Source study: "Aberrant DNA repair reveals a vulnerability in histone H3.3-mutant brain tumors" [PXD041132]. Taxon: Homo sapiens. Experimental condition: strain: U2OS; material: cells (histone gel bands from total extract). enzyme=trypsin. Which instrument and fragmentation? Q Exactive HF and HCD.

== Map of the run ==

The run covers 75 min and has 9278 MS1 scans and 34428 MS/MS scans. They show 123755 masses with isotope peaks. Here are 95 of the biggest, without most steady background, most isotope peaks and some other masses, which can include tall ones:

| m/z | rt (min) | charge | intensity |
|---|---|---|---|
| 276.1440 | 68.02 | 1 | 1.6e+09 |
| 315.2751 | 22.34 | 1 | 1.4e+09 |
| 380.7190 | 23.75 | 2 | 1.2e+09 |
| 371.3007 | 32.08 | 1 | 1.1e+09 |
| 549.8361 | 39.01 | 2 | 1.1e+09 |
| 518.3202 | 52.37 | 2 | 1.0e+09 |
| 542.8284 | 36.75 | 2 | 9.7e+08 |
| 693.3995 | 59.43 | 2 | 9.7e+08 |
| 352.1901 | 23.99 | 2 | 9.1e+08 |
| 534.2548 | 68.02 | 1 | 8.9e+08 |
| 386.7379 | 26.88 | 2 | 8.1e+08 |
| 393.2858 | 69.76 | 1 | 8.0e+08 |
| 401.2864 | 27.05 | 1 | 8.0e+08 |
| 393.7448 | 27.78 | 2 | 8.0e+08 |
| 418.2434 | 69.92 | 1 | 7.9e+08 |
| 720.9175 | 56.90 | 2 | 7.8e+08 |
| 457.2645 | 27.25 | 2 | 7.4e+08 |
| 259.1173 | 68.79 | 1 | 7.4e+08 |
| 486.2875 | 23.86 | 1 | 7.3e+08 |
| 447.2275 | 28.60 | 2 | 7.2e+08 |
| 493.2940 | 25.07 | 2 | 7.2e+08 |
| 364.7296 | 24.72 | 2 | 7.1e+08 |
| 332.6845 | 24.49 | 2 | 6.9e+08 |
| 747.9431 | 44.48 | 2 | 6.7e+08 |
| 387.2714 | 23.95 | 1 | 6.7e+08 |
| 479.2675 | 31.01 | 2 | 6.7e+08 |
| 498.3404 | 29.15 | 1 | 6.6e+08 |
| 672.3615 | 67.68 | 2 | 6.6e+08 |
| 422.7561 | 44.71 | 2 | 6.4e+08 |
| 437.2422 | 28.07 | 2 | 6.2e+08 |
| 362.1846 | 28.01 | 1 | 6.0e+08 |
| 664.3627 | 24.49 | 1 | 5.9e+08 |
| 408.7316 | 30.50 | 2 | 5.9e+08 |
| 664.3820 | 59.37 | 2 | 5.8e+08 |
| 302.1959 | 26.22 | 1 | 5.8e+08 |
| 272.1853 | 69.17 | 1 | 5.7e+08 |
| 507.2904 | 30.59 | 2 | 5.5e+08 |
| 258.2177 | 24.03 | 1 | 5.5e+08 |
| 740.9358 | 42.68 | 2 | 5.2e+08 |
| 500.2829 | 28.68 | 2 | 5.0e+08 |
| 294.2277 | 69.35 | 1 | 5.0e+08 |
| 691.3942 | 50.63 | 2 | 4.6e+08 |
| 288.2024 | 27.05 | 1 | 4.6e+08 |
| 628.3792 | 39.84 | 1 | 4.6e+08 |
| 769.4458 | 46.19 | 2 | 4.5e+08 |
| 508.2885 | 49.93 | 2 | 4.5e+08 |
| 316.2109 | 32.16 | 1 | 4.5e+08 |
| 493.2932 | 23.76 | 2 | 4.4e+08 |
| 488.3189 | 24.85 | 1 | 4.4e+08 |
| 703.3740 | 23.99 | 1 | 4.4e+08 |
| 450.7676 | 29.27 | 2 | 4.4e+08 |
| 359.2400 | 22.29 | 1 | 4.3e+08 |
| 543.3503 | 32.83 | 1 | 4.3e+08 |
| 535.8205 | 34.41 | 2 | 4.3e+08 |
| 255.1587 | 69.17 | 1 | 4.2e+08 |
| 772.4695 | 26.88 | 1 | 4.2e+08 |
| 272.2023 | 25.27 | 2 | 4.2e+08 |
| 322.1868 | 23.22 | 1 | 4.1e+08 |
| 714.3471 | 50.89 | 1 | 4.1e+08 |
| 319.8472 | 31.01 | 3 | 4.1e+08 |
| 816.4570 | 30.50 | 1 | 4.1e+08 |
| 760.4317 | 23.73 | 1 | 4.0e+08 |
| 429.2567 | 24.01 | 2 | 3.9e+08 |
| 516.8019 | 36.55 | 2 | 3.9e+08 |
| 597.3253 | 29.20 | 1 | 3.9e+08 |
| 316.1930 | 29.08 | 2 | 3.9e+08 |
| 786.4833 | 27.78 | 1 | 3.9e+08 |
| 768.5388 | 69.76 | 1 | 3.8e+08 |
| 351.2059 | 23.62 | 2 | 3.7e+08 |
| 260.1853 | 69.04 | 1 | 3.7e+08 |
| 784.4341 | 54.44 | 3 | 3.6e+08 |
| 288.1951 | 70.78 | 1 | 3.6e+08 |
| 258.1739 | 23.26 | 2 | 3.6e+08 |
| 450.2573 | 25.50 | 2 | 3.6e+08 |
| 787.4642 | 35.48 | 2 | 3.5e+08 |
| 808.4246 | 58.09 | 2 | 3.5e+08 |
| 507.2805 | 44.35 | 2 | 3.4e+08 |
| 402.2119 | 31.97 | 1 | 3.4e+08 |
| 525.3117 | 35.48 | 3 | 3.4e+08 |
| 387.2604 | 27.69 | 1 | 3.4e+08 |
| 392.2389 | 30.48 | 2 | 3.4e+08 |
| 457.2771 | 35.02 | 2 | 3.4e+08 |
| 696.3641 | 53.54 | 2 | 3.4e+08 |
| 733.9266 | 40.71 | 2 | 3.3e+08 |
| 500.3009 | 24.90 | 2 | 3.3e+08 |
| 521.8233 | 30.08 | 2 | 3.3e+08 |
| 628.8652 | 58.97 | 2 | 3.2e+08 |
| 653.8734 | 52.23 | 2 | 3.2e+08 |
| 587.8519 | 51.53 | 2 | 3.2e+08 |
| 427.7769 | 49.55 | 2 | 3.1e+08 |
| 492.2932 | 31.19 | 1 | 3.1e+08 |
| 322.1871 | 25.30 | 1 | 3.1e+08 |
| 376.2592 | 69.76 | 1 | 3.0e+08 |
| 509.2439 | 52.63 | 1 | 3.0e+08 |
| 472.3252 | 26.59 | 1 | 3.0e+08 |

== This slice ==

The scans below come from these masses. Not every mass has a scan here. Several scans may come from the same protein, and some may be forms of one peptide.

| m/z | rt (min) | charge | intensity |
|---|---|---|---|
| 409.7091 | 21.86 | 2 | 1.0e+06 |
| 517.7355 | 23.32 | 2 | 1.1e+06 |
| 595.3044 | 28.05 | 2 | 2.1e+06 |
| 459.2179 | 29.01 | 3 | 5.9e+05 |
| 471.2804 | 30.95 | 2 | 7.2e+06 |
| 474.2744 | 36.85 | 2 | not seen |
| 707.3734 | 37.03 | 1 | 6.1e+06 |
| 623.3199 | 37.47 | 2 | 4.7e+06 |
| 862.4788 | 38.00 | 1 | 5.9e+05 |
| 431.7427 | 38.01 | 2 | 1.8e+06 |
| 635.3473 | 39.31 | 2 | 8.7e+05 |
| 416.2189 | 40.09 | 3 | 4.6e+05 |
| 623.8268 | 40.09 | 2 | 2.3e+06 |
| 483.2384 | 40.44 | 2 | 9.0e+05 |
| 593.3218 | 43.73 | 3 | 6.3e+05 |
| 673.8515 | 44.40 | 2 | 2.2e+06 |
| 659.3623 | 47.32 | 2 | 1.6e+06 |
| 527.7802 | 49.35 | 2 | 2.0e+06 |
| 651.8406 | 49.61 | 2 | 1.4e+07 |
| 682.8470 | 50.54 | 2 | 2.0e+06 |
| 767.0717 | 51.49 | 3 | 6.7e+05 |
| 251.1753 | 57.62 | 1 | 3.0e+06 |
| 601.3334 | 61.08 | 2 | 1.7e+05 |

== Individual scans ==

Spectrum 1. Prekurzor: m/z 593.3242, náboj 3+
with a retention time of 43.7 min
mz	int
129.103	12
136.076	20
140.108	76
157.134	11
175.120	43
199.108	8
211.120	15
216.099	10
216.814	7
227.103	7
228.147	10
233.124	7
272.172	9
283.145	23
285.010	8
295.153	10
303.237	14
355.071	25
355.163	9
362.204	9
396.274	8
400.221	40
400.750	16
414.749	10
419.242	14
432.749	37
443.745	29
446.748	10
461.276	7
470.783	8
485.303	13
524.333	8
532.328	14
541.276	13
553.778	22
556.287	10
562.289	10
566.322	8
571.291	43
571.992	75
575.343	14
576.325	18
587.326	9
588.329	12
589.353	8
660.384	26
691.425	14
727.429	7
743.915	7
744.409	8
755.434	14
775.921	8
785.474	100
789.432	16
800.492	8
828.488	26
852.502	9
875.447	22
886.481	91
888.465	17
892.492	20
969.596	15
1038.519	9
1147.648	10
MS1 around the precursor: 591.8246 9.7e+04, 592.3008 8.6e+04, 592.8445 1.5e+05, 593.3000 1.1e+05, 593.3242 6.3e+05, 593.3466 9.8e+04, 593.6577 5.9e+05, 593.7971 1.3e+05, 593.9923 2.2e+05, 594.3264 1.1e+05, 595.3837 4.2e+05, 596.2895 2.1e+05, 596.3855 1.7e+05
ID: ARPVM(+15.99)K(+56.03)HPEQIFPR
Confidence in the match: 0.80
Fragment annotation:
mz,ion
175.12,y1
211.12,b2-NH3
228.15,b2
272.17,y2
355.16,internal PEQ
419.24,y3
443.75,y7^2+
446.75,b7^2+
532.33,y4
571.99,parent-CH4SO^3+
587.33,parent-H2O^3+
660.38,y5
691.43,b6-CH4SO
727.43,a6
743.92,y12-CH4SO^2+
755.43,b6
775.92,y12^2+
789.43,y6
828.49,b7-CH4SO
875.45,b7-NH3
886.48,y7
892.49,b7

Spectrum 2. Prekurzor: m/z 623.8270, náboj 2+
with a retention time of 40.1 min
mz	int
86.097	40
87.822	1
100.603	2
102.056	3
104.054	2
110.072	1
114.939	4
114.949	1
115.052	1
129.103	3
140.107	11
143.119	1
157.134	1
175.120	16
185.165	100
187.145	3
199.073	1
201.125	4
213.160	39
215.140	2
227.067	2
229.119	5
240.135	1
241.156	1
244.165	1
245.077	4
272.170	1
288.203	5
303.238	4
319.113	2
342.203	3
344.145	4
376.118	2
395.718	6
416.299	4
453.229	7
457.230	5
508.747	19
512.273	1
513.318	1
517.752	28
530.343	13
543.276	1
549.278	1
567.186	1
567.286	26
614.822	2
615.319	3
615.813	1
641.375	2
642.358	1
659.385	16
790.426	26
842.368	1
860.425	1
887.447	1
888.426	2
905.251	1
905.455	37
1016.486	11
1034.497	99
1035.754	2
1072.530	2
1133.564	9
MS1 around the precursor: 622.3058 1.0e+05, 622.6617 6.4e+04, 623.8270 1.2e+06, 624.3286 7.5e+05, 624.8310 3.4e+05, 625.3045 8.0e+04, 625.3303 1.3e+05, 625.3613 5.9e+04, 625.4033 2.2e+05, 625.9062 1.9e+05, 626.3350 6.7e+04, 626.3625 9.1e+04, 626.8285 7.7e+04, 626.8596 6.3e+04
ID: LVEDMENKIR
Confidence in the match: 0.99
Fragment annotation:
mz,ion
86.10,imm(L/I)
102.06,imm(E)
104.05,imm(M)
175.12,y1
185.17,a2
201.13,internal VE-CO
213.16,b2
227.07,internal ED-H2O
229.12,internal VE
245.08,internal ED
288.20,y2
342.20,b3
344.15,internal VED
376.12,internal EDM
395.72,y6^2+
416.30,y3
453.23,y7^2+
457.23,b4
508.75,y8-H2O^2+
513.32,y4-NH3
517.75,y8^2+
530.34,y4
567.29,y9^2+
614.82,parent-H2O^2+
615.32,parent-NH3^2+
641.38,y5-H2O
642.36,y5-NH3
659.39,y5
790.43,y6
887.45,y7-H2O
888.43,y7-NH3
905.46,y7
1016.49,y8-H2O
1034.50,y8
1072.53,b9
1133.56,y9

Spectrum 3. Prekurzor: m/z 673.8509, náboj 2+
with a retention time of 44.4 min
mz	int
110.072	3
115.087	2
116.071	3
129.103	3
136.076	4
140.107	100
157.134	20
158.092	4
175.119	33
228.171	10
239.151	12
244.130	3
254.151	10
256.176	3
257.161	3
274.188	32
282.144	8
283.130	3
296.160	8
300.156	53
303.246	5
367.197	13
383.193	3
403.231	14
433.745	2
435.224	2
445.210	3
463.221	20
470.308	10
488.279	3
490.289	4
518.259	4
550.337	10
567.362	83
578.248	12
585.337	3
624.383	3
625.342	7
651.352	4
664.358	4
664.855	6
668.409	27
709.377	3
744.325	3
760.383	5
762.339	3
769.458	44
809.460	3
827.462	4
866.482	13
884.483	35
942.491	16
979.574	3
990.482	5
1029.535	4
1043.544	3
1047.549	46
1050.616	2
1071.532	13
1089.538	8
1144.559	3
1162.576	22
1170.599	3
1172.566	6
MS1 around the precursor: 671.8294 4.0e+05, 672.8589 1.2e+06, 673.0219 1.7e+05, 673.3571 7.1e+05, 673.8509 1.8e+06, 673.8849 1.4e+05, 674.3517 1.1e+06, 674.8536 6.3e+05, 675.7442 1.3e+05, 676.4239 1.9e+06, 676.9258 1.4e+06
ID: K(+56.03)DYDTTPPVVR
Confidence in the match: 0.70
Alternative assignments: (+56.03)-KDYDTTPPVVR (0.20)
Fragment annotation under the best match:
mz,ion
136.08,imm(Y)
157.13,a1
158.09,y1-NH3
175.12,y1
256.18,y2-H2O
257.16,y2-NH3
274.19,y2
282.14,b2-H2O
283.13,b2-NH3
296.16,internal TPP
300.16,b2
433.75,y8-H2O^2+
435.22,a3
445.21,b3-H2O
463.22,b3
470.31,y4
550.34,y5-NH3
567.36,y5
578.25,b4
668.41,y6
769.46,y7
884.48,y8
1029.54,y9-H2O
1047.55,y9
1144.56,y10-H2O
1162.58,y10

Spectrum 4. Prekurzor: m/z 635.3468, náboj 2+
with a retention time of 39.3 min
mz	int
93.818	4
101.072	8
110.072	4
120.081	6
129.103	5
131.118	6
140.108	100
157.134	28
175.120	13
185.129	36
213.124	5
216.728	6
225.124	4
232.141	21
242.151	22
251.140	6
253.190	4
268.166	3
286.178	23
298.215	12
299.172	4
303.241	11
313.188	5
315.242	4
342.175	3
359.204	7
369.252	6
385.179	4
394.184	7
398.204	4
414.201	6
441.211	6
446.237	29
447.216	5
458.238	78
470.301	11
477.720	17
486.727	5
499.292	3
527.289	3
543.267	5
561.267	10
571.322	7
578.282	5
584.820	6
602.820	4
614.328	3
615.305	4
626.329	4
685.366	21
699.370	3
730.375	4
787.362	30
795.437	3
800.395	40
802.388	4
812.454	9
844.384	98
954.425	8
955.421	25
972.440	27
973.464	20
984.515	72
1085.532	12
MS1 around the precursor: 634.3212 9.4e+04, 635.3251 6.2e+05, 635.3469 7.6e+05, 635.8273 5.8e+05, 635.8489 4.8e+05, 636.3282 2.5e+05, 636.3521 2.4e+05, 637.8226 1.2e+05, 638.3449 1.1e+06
ID: TK(+56.03)K(+56.03)DNIPEGR
Confidence in the match: 0.90
Fragment annotation:
mz,ion
175.12,y1
232.14,y2
268.17,b2-H2O
286.18,b2
414.20,internal K(+56.03)DN
441.21,y4-NH3
458.24,y4
470.30,b3
571.32,y5
584.82,y9^2+
685.37,y6
699.37,b5
800.40,y7
812.45,b6
984.52,y8

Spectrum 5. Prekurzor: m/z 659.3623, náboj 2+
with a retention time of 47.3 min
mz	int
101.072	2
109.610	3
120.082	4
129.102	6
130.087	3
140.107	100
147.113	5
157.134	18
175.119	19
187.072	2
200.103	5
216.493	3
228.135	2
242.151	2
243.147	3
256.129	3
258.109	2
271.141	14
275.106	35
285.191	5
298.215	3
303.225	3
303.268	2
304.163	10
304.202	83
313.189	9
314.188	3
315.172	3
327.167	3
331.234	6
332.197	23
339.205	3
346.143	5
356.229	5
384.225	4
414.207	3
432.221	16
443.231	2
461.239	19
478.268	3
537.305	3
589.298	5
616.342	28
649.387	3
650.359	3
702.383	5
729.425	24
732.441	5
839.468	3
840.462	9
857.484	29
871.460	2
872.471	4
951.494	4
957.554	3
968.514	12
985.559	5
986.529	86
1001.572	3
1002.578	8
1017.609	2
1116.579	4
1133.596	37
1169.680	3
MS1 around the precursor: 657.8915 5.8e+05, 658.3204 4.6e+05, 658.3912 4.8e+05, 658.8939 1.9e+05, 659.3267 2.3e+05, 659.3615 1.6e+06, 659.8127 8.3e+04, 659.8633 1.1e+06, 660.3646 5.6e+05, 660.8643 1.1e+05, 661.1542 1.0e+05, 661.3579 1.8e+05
ID: K(+56.03)FEQLK(+56.03)QER
Confidence in the match: 0.85
Fragment annotation:
mz,ion
101.07,imm(Q)
120.08,imm(F)
157.13,a1
175.12,y1
242.15,internal QL
258.11,internal EQ
285.19,internal K(+56.03)Q-CO
298.22,internal LK(+56.03)
304.16,y2
304.20,a2
313.19,internal K(+56.03)Q
314.19,b2-H2O
315.17,b2-NH3
332.20,b2
414.21,y3-H2O
432.22,y3
443.23,b3-H2O
461.24,b3
589.30,b4
616.34,y4
650.36,parent-H2O^2+
702.38,b5
729.43,y5
839.47,y6-H2O
840.46,y6-NH3
857.48,y6
968.51,y7-H2O
986.53,y7
1116.58,y8-NH3
1133.60,y8

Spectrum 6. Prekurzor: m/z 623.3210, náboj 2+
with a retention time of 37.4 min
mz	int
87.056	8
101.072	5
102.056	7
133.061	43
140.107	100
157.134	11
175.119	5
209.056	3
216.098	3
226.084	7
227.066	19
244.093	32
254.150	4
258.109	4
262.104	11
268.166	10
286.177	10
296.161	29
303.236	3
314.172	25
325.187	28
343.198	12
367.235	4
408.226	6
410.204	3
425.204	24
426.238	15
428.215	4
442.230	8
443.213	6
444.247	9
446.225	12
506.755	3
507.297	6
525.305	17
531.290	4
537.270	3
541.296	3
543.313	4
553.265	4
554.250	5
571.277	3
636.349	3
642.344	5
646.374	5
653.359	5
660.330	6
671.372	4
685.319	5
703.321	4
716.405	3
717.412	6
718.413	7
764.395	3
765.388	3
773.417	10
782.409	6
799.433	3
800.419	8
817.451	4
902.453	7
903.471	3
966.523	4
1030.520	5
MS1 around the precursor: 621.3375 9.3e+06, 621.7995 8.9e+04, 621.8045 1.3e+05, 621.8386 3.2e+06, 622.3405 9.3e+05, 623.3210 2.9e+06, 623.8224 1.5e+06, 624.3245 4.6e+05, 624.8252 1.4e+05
ID: GTK(+56.03)TVQEK(+56.03)EN
Confidence in the match: 0.90
Fragment annotation:
mz,ion
87.06,imm(N)
101.07,imm(Q)
102.06,imm(E)
133.06,y1
244.09,y2-H2O
262.10,y2
325.19,b3-H2O
343.20,b3
426.24,b4-H2O
428.22,y3-H2O
442.23,internal QEK(+56.03)
443.21,y7-H2O^2+
444.25,b4
446.23,y3
525.31,b5-H2O
541.30,internal VQEK(+56.03)
543.31,b5
571.28,internal QEK(+56.03)E
653.36,b6-H2O
671.37,b6
685.32,y5-H2O
703.32,y5
782.41,b7-H2O
800.42,b7
966.52,b8-H2O

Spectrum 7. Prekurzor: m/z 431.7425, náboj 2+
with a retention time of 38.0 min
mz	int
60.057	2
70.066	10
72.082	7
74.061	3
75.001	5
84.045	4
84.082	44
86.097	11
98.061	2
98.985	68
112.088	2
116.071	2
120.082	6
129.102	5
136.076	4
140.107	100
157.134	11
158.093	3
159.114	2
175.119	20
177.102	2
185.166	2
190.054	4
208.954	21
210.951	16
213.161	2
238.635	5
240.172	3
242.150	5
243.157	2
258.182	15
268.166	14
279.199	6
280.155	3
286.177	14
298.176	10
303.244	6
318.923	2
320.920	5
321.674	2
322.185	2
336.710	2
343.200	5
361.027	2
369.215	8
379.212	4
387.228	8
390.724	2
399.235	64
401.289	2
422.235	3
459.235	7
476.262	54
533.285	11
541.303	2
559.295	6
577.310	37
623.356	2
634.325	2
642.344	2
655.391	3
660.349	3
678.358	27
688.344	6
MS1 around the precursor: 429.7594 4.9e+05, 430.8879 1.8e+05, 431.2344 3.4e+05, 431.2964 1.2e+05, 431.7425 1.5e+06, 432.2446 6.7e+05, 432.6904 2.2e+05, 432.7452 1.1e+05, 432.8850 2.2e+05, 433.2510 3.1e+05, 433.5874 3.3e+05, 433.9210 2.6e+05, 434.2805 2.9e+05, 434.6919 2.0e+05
ID: K(+56.03)TTPGFR
Confidence in the match: 0.90
Fragment annotation:
mz,ion
70.07,imm(P)
74.06,imm(T)
112.09,imm(R-NH3)
120.08,imm(F)
157.13,a1
158.09,y1-NH3
175.12,y1
238.64,y4^2+
258.18,a2
268.17,b2-H2O
280.16,y5-H2O^2+
286.18,b2
322.19,y2
369.22,b3-H2O
379.21,y3
387.23,b3
459.24,y4-NH3
476.26,y4
541.30,b5
559.30,y5-H2O
577.31,y5
660.35,y6-H2O
678.36,y6

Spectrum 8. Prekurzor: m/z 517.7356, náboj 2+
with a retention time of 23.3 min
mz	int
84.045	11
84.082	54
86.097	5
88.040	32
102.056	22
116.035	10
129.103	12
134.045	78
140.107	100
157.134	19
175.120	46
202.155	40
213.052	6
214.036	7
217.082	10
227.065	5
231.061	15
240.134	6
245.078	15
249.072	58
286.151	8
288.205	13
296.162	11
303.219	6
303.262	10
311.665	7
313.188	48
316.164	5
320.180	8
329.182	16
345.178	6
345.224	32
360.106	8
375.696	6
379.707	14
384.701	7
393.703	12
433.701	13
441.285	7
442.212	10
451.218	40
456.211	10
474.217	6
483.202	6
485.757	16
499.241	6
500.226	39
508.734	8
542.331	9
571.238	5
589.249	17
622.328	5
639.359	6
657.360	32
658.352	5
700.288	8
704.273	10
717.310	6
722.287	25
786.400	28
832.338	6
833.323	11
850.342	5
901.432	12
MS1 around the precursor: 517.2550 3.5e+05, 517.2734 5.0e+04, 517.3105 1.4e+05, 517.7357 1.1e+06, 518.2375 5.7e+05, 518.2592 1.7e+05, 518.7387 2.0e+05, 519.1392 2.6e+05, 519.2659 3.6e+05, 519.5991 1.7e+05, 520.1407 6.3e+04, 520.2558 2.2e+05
ID: K(+56.03)QKTDEDD
Confidence in the match: 0.85
Alternative assignments: (+56.03)-KQKTDEDD (0.05)
Fragment annotation under the best match:
mz,ion
84.05,imm(E-H2O)
84.08,imm(K-NH3)
88.04,imm(D)
102.06,imm(E)
116.04,y1-H2O
134.05,y1
157.13,a1
217.08,internal TD
227.07,internal DE-H2O
231.06,y2-H2O
245.08,internal DE
249.07,y2
296.16,b2-NH3
313.19,b2
320.18,b5-H2O^2+
329.18,b5^2+
345.18,internal KTD
360.11,y3-H2O
384.70,b6-H2O^2+
393.70,b6^2+
441.29,b3
442.21,b7-H2O^2+
451.22,b7^2+
474.22,internal KTDE
508.73,parent-H2O^2+
542.33,b4
657.36,b5
704.27,y6-H2O
722.29,y6
786.40,b6
832.34,y7-H2O
833.32,y7-NH3
850.34,y7
901.43,b7

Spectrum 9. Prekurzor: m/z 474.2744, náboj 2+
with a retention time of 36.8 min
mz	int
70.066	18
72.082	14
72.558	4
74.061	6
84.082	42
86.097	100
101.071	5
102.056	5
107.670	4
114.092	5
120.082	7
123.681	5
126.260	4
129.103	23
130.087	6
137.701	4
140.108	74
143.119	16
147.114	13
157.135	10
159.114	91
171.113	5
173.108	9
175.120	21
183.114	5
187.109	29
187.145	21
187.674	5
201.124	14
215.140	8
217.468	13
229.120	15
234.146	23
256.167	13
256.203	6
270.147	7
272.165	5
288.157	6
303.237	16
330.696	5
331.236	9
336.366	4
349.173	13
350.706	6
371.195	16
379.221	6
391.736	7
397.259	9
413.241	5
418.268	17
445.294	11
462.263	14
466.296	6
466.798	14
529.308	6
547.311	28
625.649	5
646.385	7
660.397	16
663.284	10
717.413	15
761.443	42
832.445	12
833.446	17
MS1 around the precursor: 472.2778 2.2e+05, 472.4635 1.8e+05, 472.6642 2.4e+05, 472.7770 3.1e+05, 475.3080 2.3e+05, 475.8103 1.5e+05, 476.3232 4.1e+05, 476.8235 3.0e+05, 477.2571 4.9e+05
ID: SVTLESK(+56.03)K
Confidence in the match: 0.90
Fragment annotation:
mz,ion
72.08,imm(V)
74.06,imm(T)
84.08,imm(K-NH3)
86.10,imm(L/I)
102.06,imm(E)
129.10,y1-H2O
130.09,y1-NH3
147.11,y1
159.11,a2
187.11,b2
270.15,b3-H2O
288.16,b3
331.24,y2
418.27,y3
547.31,y4
660.40,y5
761.44,y6

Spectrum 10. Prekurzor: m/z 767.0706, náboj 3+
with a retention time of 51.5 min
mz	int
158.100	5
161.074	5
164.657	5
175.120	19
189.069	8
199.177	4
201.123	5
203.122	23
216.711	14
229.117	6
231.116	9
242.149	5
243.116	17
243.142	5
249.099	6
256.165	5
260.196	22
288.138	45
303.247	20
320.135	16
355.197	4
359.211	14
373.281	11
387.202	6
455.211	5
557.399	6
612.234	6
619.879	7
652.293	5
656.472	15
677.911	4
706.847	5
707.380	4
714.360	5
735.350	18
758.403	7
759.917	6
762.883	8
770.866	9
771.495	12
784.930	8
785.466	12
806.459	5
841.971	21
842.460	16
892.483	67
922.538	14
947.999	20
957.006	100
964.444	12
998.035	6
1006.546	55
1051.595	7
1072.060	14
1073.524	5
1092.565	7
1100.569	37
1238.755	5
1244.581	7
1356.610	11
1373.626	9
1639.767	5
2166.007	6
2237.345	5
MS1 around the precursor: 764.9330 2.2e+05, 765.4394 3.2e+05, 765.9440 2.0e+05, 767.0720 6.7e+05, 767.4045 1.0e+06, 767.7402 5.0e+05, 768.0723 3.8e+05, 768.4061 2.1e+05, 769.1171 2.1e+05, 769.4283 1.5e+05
ID: VGMVETNSQDRPVDDVK(+56.03)IIK
Confidence in the match: 0.85
Fragment annotation:
mz,ion
161.07,internal GM-CO
189.07,internal GM
201.12,internal VE-CO
203.12,internal MV-CO
229.12,internal VE
231.12,internal MV
260.20,y2
288.14,b3
359.21,a4
373.28,y3
387.20,b4
557.40,y4
619.88,y10^2+
656.47,y5
771.50,y6
784.93,y13^2+
841.97,y14^2+
892.48,y15^2+
948.00,y16-H2O^2+
957.01,y16^2+
998.04,y17-NH3^2+
1006.55,y17^2+
1072.06,y18^2+
1100.57,y19^2+
1238.76,y10

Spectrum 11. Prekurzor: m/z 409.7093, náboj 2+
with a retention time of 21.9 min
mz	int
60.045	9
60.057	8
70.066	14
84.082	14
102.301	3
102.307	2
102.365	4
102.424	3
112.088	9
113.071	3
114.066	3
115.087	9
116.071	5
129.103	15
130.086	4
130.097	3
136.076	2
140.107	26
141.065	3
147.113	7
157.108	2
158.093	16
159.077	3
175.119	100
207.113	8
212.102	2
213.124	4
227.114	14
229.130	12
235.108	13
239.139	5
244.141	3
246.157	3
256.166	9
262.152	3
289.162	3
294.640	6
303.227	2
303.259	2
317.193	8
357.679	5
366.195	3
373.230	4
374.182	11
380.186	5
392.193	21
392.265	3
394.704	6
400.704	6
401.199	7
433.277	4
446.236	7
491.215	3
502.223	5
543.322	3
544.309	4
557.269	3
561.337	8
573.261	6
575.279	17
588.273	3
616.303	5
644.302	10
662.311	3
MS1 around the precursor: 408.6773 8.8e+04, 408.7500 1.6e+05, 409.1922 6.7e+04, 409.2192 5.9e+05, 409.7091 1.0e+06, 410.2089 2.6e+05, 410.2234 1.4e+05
ID: SREEAAR
Confidence in the match: 0.99
Fragment annotation:
mz,ion
60.05,a1
112.09,imm(R-NH3)
157.11,y1-H2O
158.09,y1-NH3
175.12,y1
227.11,b2-NH3
229.13,y2-NH3
244.14,b2
246.16,y2
317.19,y3
357.68,y6-NH3^2+
366.20,y6^2+
400.70,parent-H2O^2+
401.20,parent-NH3^2+
446.24,y4
502.22,b4
557.27,y5-H2O
573.26,b5
575.28,y5
616.30,a6
644.30,b6

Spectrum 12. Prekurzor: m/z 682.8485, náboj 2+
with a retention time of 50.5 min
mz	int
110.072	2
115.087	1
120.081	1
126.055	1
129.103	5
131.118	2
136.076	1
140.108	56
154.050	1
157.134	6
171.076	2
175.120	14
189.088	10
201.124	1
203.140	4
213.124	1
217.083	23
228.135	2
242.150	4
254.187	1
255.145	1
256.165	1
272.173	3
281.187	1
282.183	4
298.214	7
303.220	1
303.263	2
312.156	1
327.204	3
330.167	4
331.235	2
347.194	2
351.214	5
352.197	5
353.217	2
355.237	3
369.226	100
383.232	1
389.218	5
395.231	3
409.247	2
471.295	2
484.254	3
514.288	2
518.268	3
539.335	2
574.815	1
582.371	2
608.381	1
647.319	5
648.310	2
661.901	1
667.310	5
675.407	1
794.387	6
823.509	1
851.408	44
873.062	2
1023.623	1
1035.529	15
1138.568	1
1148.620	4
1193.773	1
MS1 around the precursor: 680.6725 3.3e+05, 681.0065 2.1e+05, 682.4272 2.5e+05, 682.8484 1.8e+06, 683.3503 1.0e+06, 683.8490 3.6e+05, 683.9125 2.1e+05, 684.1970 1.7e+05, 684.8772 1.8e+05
ID: SEIK(+56.03)GFYDPPR
Confidence in the match: 0.90
Fragment annotation:
mz,ion
120.08,imm(F)
136.08,imm(Y)
175.12,y1
189.09,a2
217.08,b2
242.15,internal K(+56.03)G
255.15,y2-NH3
272.17,y2
298.21,internal IK(+56.03)
312.16,b3-H2O
330.17,b3
351.21,y3-H2O
352.20,y3-NH3
355.24,internal IK(+56.03)G
369.23,y3
389.22,internal K(+56.03)GF
484.25,y4
514.29,b4
518.27,y8^2+
574.82,y9^2+
647.32,y5
794.39,y6
851.41,y7
1035.53,y8
1148.62,y9

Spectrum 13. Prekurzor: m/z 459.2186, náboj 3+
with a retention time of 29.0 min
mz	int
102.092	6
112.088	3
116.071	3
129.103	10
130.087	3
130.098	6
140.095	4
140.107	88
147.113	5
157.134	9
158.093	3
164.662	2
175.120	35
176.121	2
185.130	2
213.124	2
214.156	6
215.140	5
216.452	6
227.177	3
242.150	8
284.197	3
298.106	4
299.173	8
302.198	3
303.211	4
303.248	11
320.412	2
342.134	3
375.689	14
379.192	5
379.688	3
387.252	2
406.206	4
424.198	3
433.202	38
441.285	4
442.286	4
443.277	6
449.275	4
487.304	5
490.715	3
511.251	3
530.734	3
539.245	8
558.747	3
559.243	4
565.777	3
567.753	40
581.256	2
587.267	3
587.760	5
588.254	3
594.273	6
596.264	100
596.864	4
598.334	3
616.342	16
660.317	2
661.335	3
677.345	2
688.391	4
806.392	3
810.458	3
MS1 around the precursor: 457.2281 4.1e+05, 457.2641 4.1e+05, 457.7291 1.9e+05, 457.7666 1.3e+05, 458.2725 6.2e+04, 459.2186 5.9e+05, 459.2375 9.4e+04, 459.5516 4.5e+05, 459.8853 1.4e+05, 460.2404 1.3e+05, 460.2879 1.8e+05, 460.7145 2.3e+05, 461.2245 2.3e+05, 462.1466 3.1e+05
ID: K(+56.03)GGPDDRGMGSSR
Confidence in the match: 0.80
Alternative assignments: (+56.03)-KGGPDDRGMGSSR (0.05)
Fragment annotation under the best match:
mz,ion
112.09,imm(R-NH3)
157.13,a1
158.09,y1-NH3
175.12,y1
176.12,y1 isotope
214.16,a2
242.15,b2
299.17,b3
375.69,y7^2+
406.21,y4
424.20,y8-H2O^2+
433.20,y8^2+
490.72,y9^2+
511.25,b5
530.73,y10-NH3^2+
539.25,y10^2+
558.75,y11-H2O^2+
559.24,y11-NH3^2+
567.75,y11^2+
594.27,y6
596.26,y12^2+

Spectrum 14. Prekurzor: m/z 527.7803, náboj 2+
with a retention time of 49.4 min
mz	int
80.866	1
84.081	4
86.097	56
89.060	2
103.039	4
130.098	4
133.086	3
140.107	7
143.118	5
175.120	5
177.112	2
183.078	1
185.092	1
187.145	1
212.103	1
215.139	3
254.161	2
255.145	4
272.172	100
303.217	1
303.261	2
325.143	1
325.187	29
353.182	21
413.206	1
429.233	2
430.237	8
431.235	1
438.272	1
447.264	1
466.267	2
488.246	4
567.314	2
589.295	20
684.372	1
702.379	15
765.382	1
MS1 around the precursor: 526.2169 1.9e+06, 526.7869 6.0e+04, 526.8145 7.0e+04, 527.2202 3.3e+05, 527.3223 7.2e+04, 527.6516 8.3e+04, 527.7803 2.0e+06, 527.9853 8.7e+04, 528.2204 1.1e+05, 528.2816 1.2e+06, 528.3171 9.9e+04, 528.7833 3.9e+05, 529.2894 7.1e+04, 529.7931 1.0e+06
ID: (-17.03)-QAGLLTTDPR
Confidence in the match: 0.99
Fragment annotation:
mz,ion
86.10,imm(L/I)
175.12,y1
183.08,b2
187.15,internal LT-CO
212.10,a3
215.14,internal LT
254.16,y2-H2O
255.15,y2-NH3
272.17,y2
325.19,a4
353.18,b4
438.27,a5
466.27,b5
488.25,y4
567.31,b6
589.30,y5
684.37,y6-H2O
702.38,y6
765.38,b8-H2O

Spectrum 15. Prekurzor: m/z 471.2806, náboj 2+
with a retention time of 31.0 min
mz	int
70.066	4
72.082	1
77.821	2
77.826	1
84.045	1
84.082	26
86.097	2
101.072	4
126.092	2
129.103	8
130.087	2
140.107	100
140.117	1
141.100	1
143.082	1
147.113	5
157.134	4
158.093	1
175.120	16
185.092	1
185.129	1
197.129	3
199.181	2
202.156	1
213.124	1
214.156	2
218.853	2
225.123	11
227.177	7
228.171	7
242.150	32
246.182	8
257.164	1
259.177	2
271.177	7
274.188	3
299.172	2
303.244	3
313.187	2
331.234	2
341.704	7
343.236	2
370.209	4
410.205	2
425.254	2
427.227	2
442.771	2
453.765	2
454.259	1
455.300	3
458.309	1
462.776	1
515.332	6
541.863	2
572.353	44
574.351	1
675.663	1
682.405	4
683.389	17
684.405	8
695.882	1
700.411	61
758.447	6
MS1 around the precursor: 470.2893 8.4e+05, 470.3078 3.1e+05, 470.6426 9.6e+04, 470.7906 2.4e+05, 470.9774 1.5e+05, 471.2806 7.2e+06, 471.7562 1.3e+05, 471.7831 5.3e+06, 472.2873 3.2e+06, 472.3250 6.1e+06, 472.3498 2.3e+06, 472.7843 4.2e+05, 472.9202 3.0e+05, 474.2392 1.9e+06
ID: GK(+56.03)QGGK(+56.03)VR
Confidence in the match: 0.90
Fragment annotation:
mz,ion
72.08,imm(V)
84.05,imm(Q-NH3)
101.07,imm(Q)
158.09,y1-NH3
175.12,y1
214.16,a2
225.12,b2-NH3
242.15,b2
257.16,y2-NH3
274.19,y2
299.17,internal GGK(+56.03)
313.19,internal K(+56.03)Q
370.21,b3
410.21,b4-NH3
427.23,b4
442.77,y7^2+
458.31,y3
515.33,y4
572.35,y5
683.39,y6-NH3
700.41,y6

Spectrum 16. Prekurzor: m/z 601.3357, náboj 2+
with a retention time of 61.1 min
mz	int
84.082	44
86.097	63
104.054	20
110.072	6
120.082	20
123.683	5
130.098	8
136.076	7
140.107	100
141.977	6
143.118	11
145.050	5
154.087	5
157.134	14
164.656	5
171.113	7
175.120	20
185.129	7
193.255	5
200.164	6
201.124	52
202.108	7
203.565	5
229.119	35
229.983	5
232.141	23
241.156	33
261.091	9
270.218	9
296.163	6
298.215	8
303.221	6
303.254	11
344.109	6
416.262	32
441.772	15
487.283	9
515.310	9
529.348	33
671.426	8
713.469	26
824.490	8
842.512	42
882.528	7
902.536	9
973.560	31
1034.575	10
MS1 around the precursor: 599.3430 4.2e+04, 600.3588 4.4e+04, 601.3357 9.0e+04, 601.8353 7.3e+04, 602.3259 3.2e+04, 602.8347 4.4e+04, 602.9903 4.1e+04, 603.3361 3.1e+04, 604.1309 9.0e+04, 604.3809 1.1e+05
ID: DLMEK(+56.03)LK(+56.03)GR
Confidence in the match: 0.90
Fragment annotation:
mz,ion
86.10,imm(L/I)
104.05,imm(M)
175.12,y1
201.12,a2
229.12,b2
232.14,y2
261.09,internal ME
270.22,internal K(+56.03)L-CO
298.22,internal K(+56.03)L
416.26,y3
487.28,y7^2+
529.35,y4
713.47,y5
842.51,y6
973.56,y7

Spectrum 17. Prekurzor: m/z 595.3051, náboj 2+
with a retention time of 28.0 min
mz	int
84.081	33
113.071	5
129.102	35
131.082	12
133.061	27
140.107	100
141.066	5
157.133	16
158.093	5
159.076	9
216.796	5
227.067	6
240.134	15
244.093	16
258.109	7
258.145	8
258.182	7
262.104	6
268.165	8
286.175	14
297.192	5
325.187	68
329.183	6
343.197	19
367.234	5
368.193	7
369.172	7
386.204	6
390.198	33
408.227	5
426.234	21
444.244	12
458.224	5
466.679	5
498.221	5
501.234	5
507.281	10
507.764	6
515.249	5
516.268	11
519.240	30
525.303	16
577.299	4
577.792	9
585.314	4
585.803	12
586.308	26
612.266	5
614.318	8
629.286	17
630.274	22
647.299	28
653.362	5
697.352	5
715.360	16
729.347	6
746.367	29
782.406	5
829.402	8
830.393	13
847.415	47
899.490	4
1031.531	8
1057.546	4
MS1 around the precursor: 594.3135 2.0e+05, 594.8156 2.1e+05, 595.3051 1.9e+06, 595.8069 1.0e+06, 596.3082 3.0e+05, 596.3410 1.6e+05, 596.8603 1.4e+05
Against scan 6, this peptide measures about 56.03 Da lighter. Shared peaks include that scan's b3, b4, y1 and y2. Moved by the same mass: scan 6's y3 to 390.20, y5 to 647.30.
ID: GTK(+56.03)TVQEKEN
Confidence in the match: 0.90
Fragment annotation:
mz,ion
84.08,imm(K-NH3)
131.08,a2
133.06,y1
141.07,b2-H2O
159.08,b2
240.13,internal EK-H2O
244.09,y2-H2O
258.11,internal QE
258.15,internal EK
258.18,internal TK(+56.03)-CO
262.10,y2
268.17,internal TK(+56.03)-H2O
286.18,internal TK(+56.03)
325.19,b3-H2O
329.18,internal TVQ
343.20,b3
368.19,internal QEK-H2O
386.20,internal QEK
390.20,y3
426.23,b4-H2O
444.24,b4
458.22,internal TVQE
501.23,y4-H2O
507.76,y8-NH3^2+
515.25,internal QEKE
516.27,y8^2+
519.24,y4
525.30,b5-H2O
586.31,parent-H2O^2+
629.29,y5-H2O
630.27,y5-NH3
647.30,y5
653.36,b6-H2O
729.35,y6-NH3
746.37,y6
782.41,b7-H2O
829.40,y7-H2O
830.39,y7-NH3
847.42,y7
1031.53,y8
1057.55,b9

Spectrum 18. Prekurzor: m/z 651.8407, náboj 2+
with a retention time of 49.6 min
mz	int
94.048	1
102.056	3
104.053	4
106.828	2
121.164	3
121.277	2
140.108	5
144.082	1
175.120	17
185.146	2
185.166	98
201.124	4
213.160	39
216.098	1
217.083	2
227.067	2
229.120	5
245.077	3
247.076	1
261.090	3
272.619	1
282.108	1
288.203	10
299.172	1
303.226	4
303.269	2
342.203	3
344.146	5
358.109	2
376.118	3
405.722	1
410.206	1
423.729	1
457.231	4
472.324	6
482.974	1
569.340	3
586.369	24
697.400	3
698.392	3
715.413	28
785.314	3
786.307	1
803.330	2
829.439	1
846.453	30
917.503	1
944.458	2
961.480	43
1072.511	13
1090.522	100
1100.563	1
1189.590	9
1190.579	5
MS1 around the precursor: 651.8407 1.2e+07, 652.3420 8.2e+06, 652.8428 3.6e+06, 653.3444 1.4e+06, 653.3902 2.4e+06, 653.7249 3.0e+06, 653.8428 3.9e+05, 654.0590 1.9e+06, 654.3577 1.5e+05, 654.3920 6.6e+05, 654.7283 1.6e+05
Against scan 2, the neutral mass is about 56.03 Da heavier. The peaks in common include scan 2's b2, b3, b4, y1 and y2. Shifted by that mass, divided by the ion's charge: that scan's y3 to 472.32, y4 to 586.37, y5 to 715.41, y6 to 846.45, y6^2+ to 423.73.
ID: LVEDMENK(+56.03)IR
Confidence in the match: 0.90
Fragment annotation:
mz,ion
102.06,imm(E)
104.05,imm(M)
175.12,y1
185.17,a2
201.12,internal VE-CO
213.16,b2
217.08,internal ED-CO
227.07,internal ED-H2O
229.12,internal VE
245.08,internal ED
247.08,internal DM
261.09,internal ME
288.20,y2
299.17,internal NK(+56.03)
342.20,b3
344.15,internal VED
358.11,internal EDM-H2O
376.12,internal EDM
423.73,y6^2+
457.23,b4
472.32,y3
569.34,y4-NH3
586.37,y4
697.40,y5-H2O
698.39,y5-NH3
715.41,y5
846.45,y6
944.46,y7-NH3
961.48,y7
1072.51,y8-H2O
1090.52,y8
1189.59,y9

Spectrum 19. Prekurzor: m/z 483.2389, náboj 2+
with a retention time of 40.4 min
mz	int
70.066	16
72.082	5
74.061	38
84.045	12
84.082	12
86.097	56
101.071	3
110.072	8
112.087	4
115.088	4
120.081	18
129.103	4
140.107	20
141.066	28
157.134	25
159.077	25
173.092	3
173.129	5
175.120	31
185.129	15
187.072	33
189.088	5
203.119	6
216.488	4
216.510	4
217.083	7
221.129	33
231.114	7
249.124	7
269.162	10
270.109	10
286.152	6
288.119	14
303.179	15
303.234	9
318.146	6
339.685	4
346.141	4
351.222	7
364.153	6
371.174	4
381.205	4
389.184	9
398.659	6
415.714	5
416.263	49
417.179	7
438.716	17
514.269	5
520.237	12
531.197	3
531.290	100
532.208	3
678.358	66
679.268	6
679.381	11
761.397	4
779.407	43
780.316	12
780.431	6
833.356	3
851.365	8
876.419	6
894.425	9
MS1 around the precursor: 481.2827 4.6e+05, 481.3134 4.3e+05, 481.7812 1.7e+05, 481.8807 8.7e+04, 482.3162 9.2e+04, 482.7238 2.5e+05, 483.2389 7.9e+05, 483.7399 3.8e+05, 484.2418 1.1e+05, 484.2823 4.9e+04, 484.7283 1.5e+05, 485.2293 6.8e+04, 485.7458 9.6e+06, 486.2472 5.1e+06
ID: ADTFDLQR
Confidence in the match: 0.99
Fragment annotation:
mz,ion
74.06,imm(T)
84.05,imm(Q-NH3)
86.10,imm(L/I)
101.07,imm(Q)
112.09,imm(R-NH3)
120.08,imm(F)
159.08,a2
175.12,y1
187.07,b2
189.09,internal DT-CO
217.08,internal DT
221.13,internal TF-CO
231.11,internal TF-H2O
249.12,internal TF
270.11,b3-H2O
286.15,y2-NH3
288.12,b3
303.18,y2
339.69,y5^2+
346.14,internal DTF-H2O
364.15,internal DTF
381.21,y6-H2O^2+
416.26,y3
417.18,b4-H2O
438.72,y7-H2O^2+
514.27,y4-NH3
531.29,y4
532.21,b5-H2O
678.36,y5
761.40,y6-H2O
779.41,y6
876.42,y7-H2O

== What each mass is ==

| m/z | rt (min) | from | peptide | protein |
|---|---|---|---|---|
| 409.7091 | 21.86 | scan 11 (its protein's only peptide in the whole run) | SREEAAR | UQCC3 (rests on one peptide) |
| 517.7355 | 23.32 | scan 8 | K(+56.03)QKTDEDD (site uncertain) | PTMA |
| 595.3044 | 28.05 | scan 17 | GTK(+56.03)TVQEKEN | RPL8 |
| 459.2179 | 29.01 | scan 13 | K(+56.03)GGPDDRGMGSSR (site uncertain) | EIF4H |
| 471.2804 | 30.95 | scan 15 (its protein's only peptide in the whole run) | GK(+56.03)QGGK(+56.03)VR | H2AJ (rests on one peptide) |
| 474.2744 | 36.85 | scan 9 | SVTLESK(+56.03)K | MRPS9 |
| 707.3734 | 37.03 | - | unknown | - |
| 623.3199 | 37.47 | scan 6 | GTK(+56.03)TVQEK(+56.03)EN | RPL8 |
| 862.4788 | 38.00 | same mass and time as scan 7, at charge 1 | K(+56.03)TTPGFR | QPRT |
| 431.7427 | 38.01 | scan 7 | K(+56.03)TTPGFR | QPRT |
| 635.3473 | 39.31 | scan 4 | TK(+56.03)K(+56.03)DNIPEGR | C3 of Bos taurus, a contaminant |
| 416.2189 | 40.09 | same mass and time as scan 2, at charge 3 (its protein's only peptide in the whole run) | LVEDMENKIR | CAPZB (rests on one peptide) |
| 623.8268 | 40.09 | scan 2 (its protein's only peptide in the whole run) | LVEDMENKIR | CAPZB (rests on one peptide) |
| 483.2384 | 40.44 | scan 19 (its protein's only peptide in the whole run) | ADTFDLQR | TUSC3 (rests on one peptide) |
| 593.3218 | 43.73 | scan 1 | ARPVM(+15.99)K(+56.03)HPEQIFPR (uncertain) | MRPS9, if the peptide is right |
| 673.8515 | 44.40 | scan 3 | K(+56.03)DYDTTPPVVR (site uncertain) | C3 of Bos taurus, a contaminant |
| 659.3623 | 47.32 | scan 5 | K(+56.03)FEQLK(+56.03)QER | PABPC4 |
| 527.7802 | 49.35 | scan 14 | (-17.03)-QAGLLTTDPR | MRPS9 |
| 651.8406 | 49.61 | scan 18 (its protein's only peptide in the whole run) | LVEDMENK(+56.03)IR | CAPZB (rests on one peptide) |
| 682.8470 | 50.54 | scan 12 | SEIK(+56.03)GFYDPPR | HNRNPH3 |
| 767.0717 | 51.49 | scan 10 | VGMVETNSQDRPVDDVK(+56.03)IIK | PPIL1 |
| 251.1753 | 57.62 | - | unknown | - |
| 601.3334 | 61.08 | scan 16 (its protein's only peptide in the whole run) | DLMEK(+56.03)LK(+56.03)GR | NCSTN (rests on one peptide) |

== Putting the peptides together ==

- Scans 3 and 4: 2 peptides of Complement C3 (C3, Q2UVX4, Bos taurus), a common contaminant. These scans cover residues 424-433 and 1243-1253 of its 1661 residues.
- Scans 9 and 14: 2 peptides of Small ribosomal subunit protein uS9m (MRPS9, P82933). These scans cover residues 247-254 and 366-375 of its 396 residues. Scan 1 may belong here too.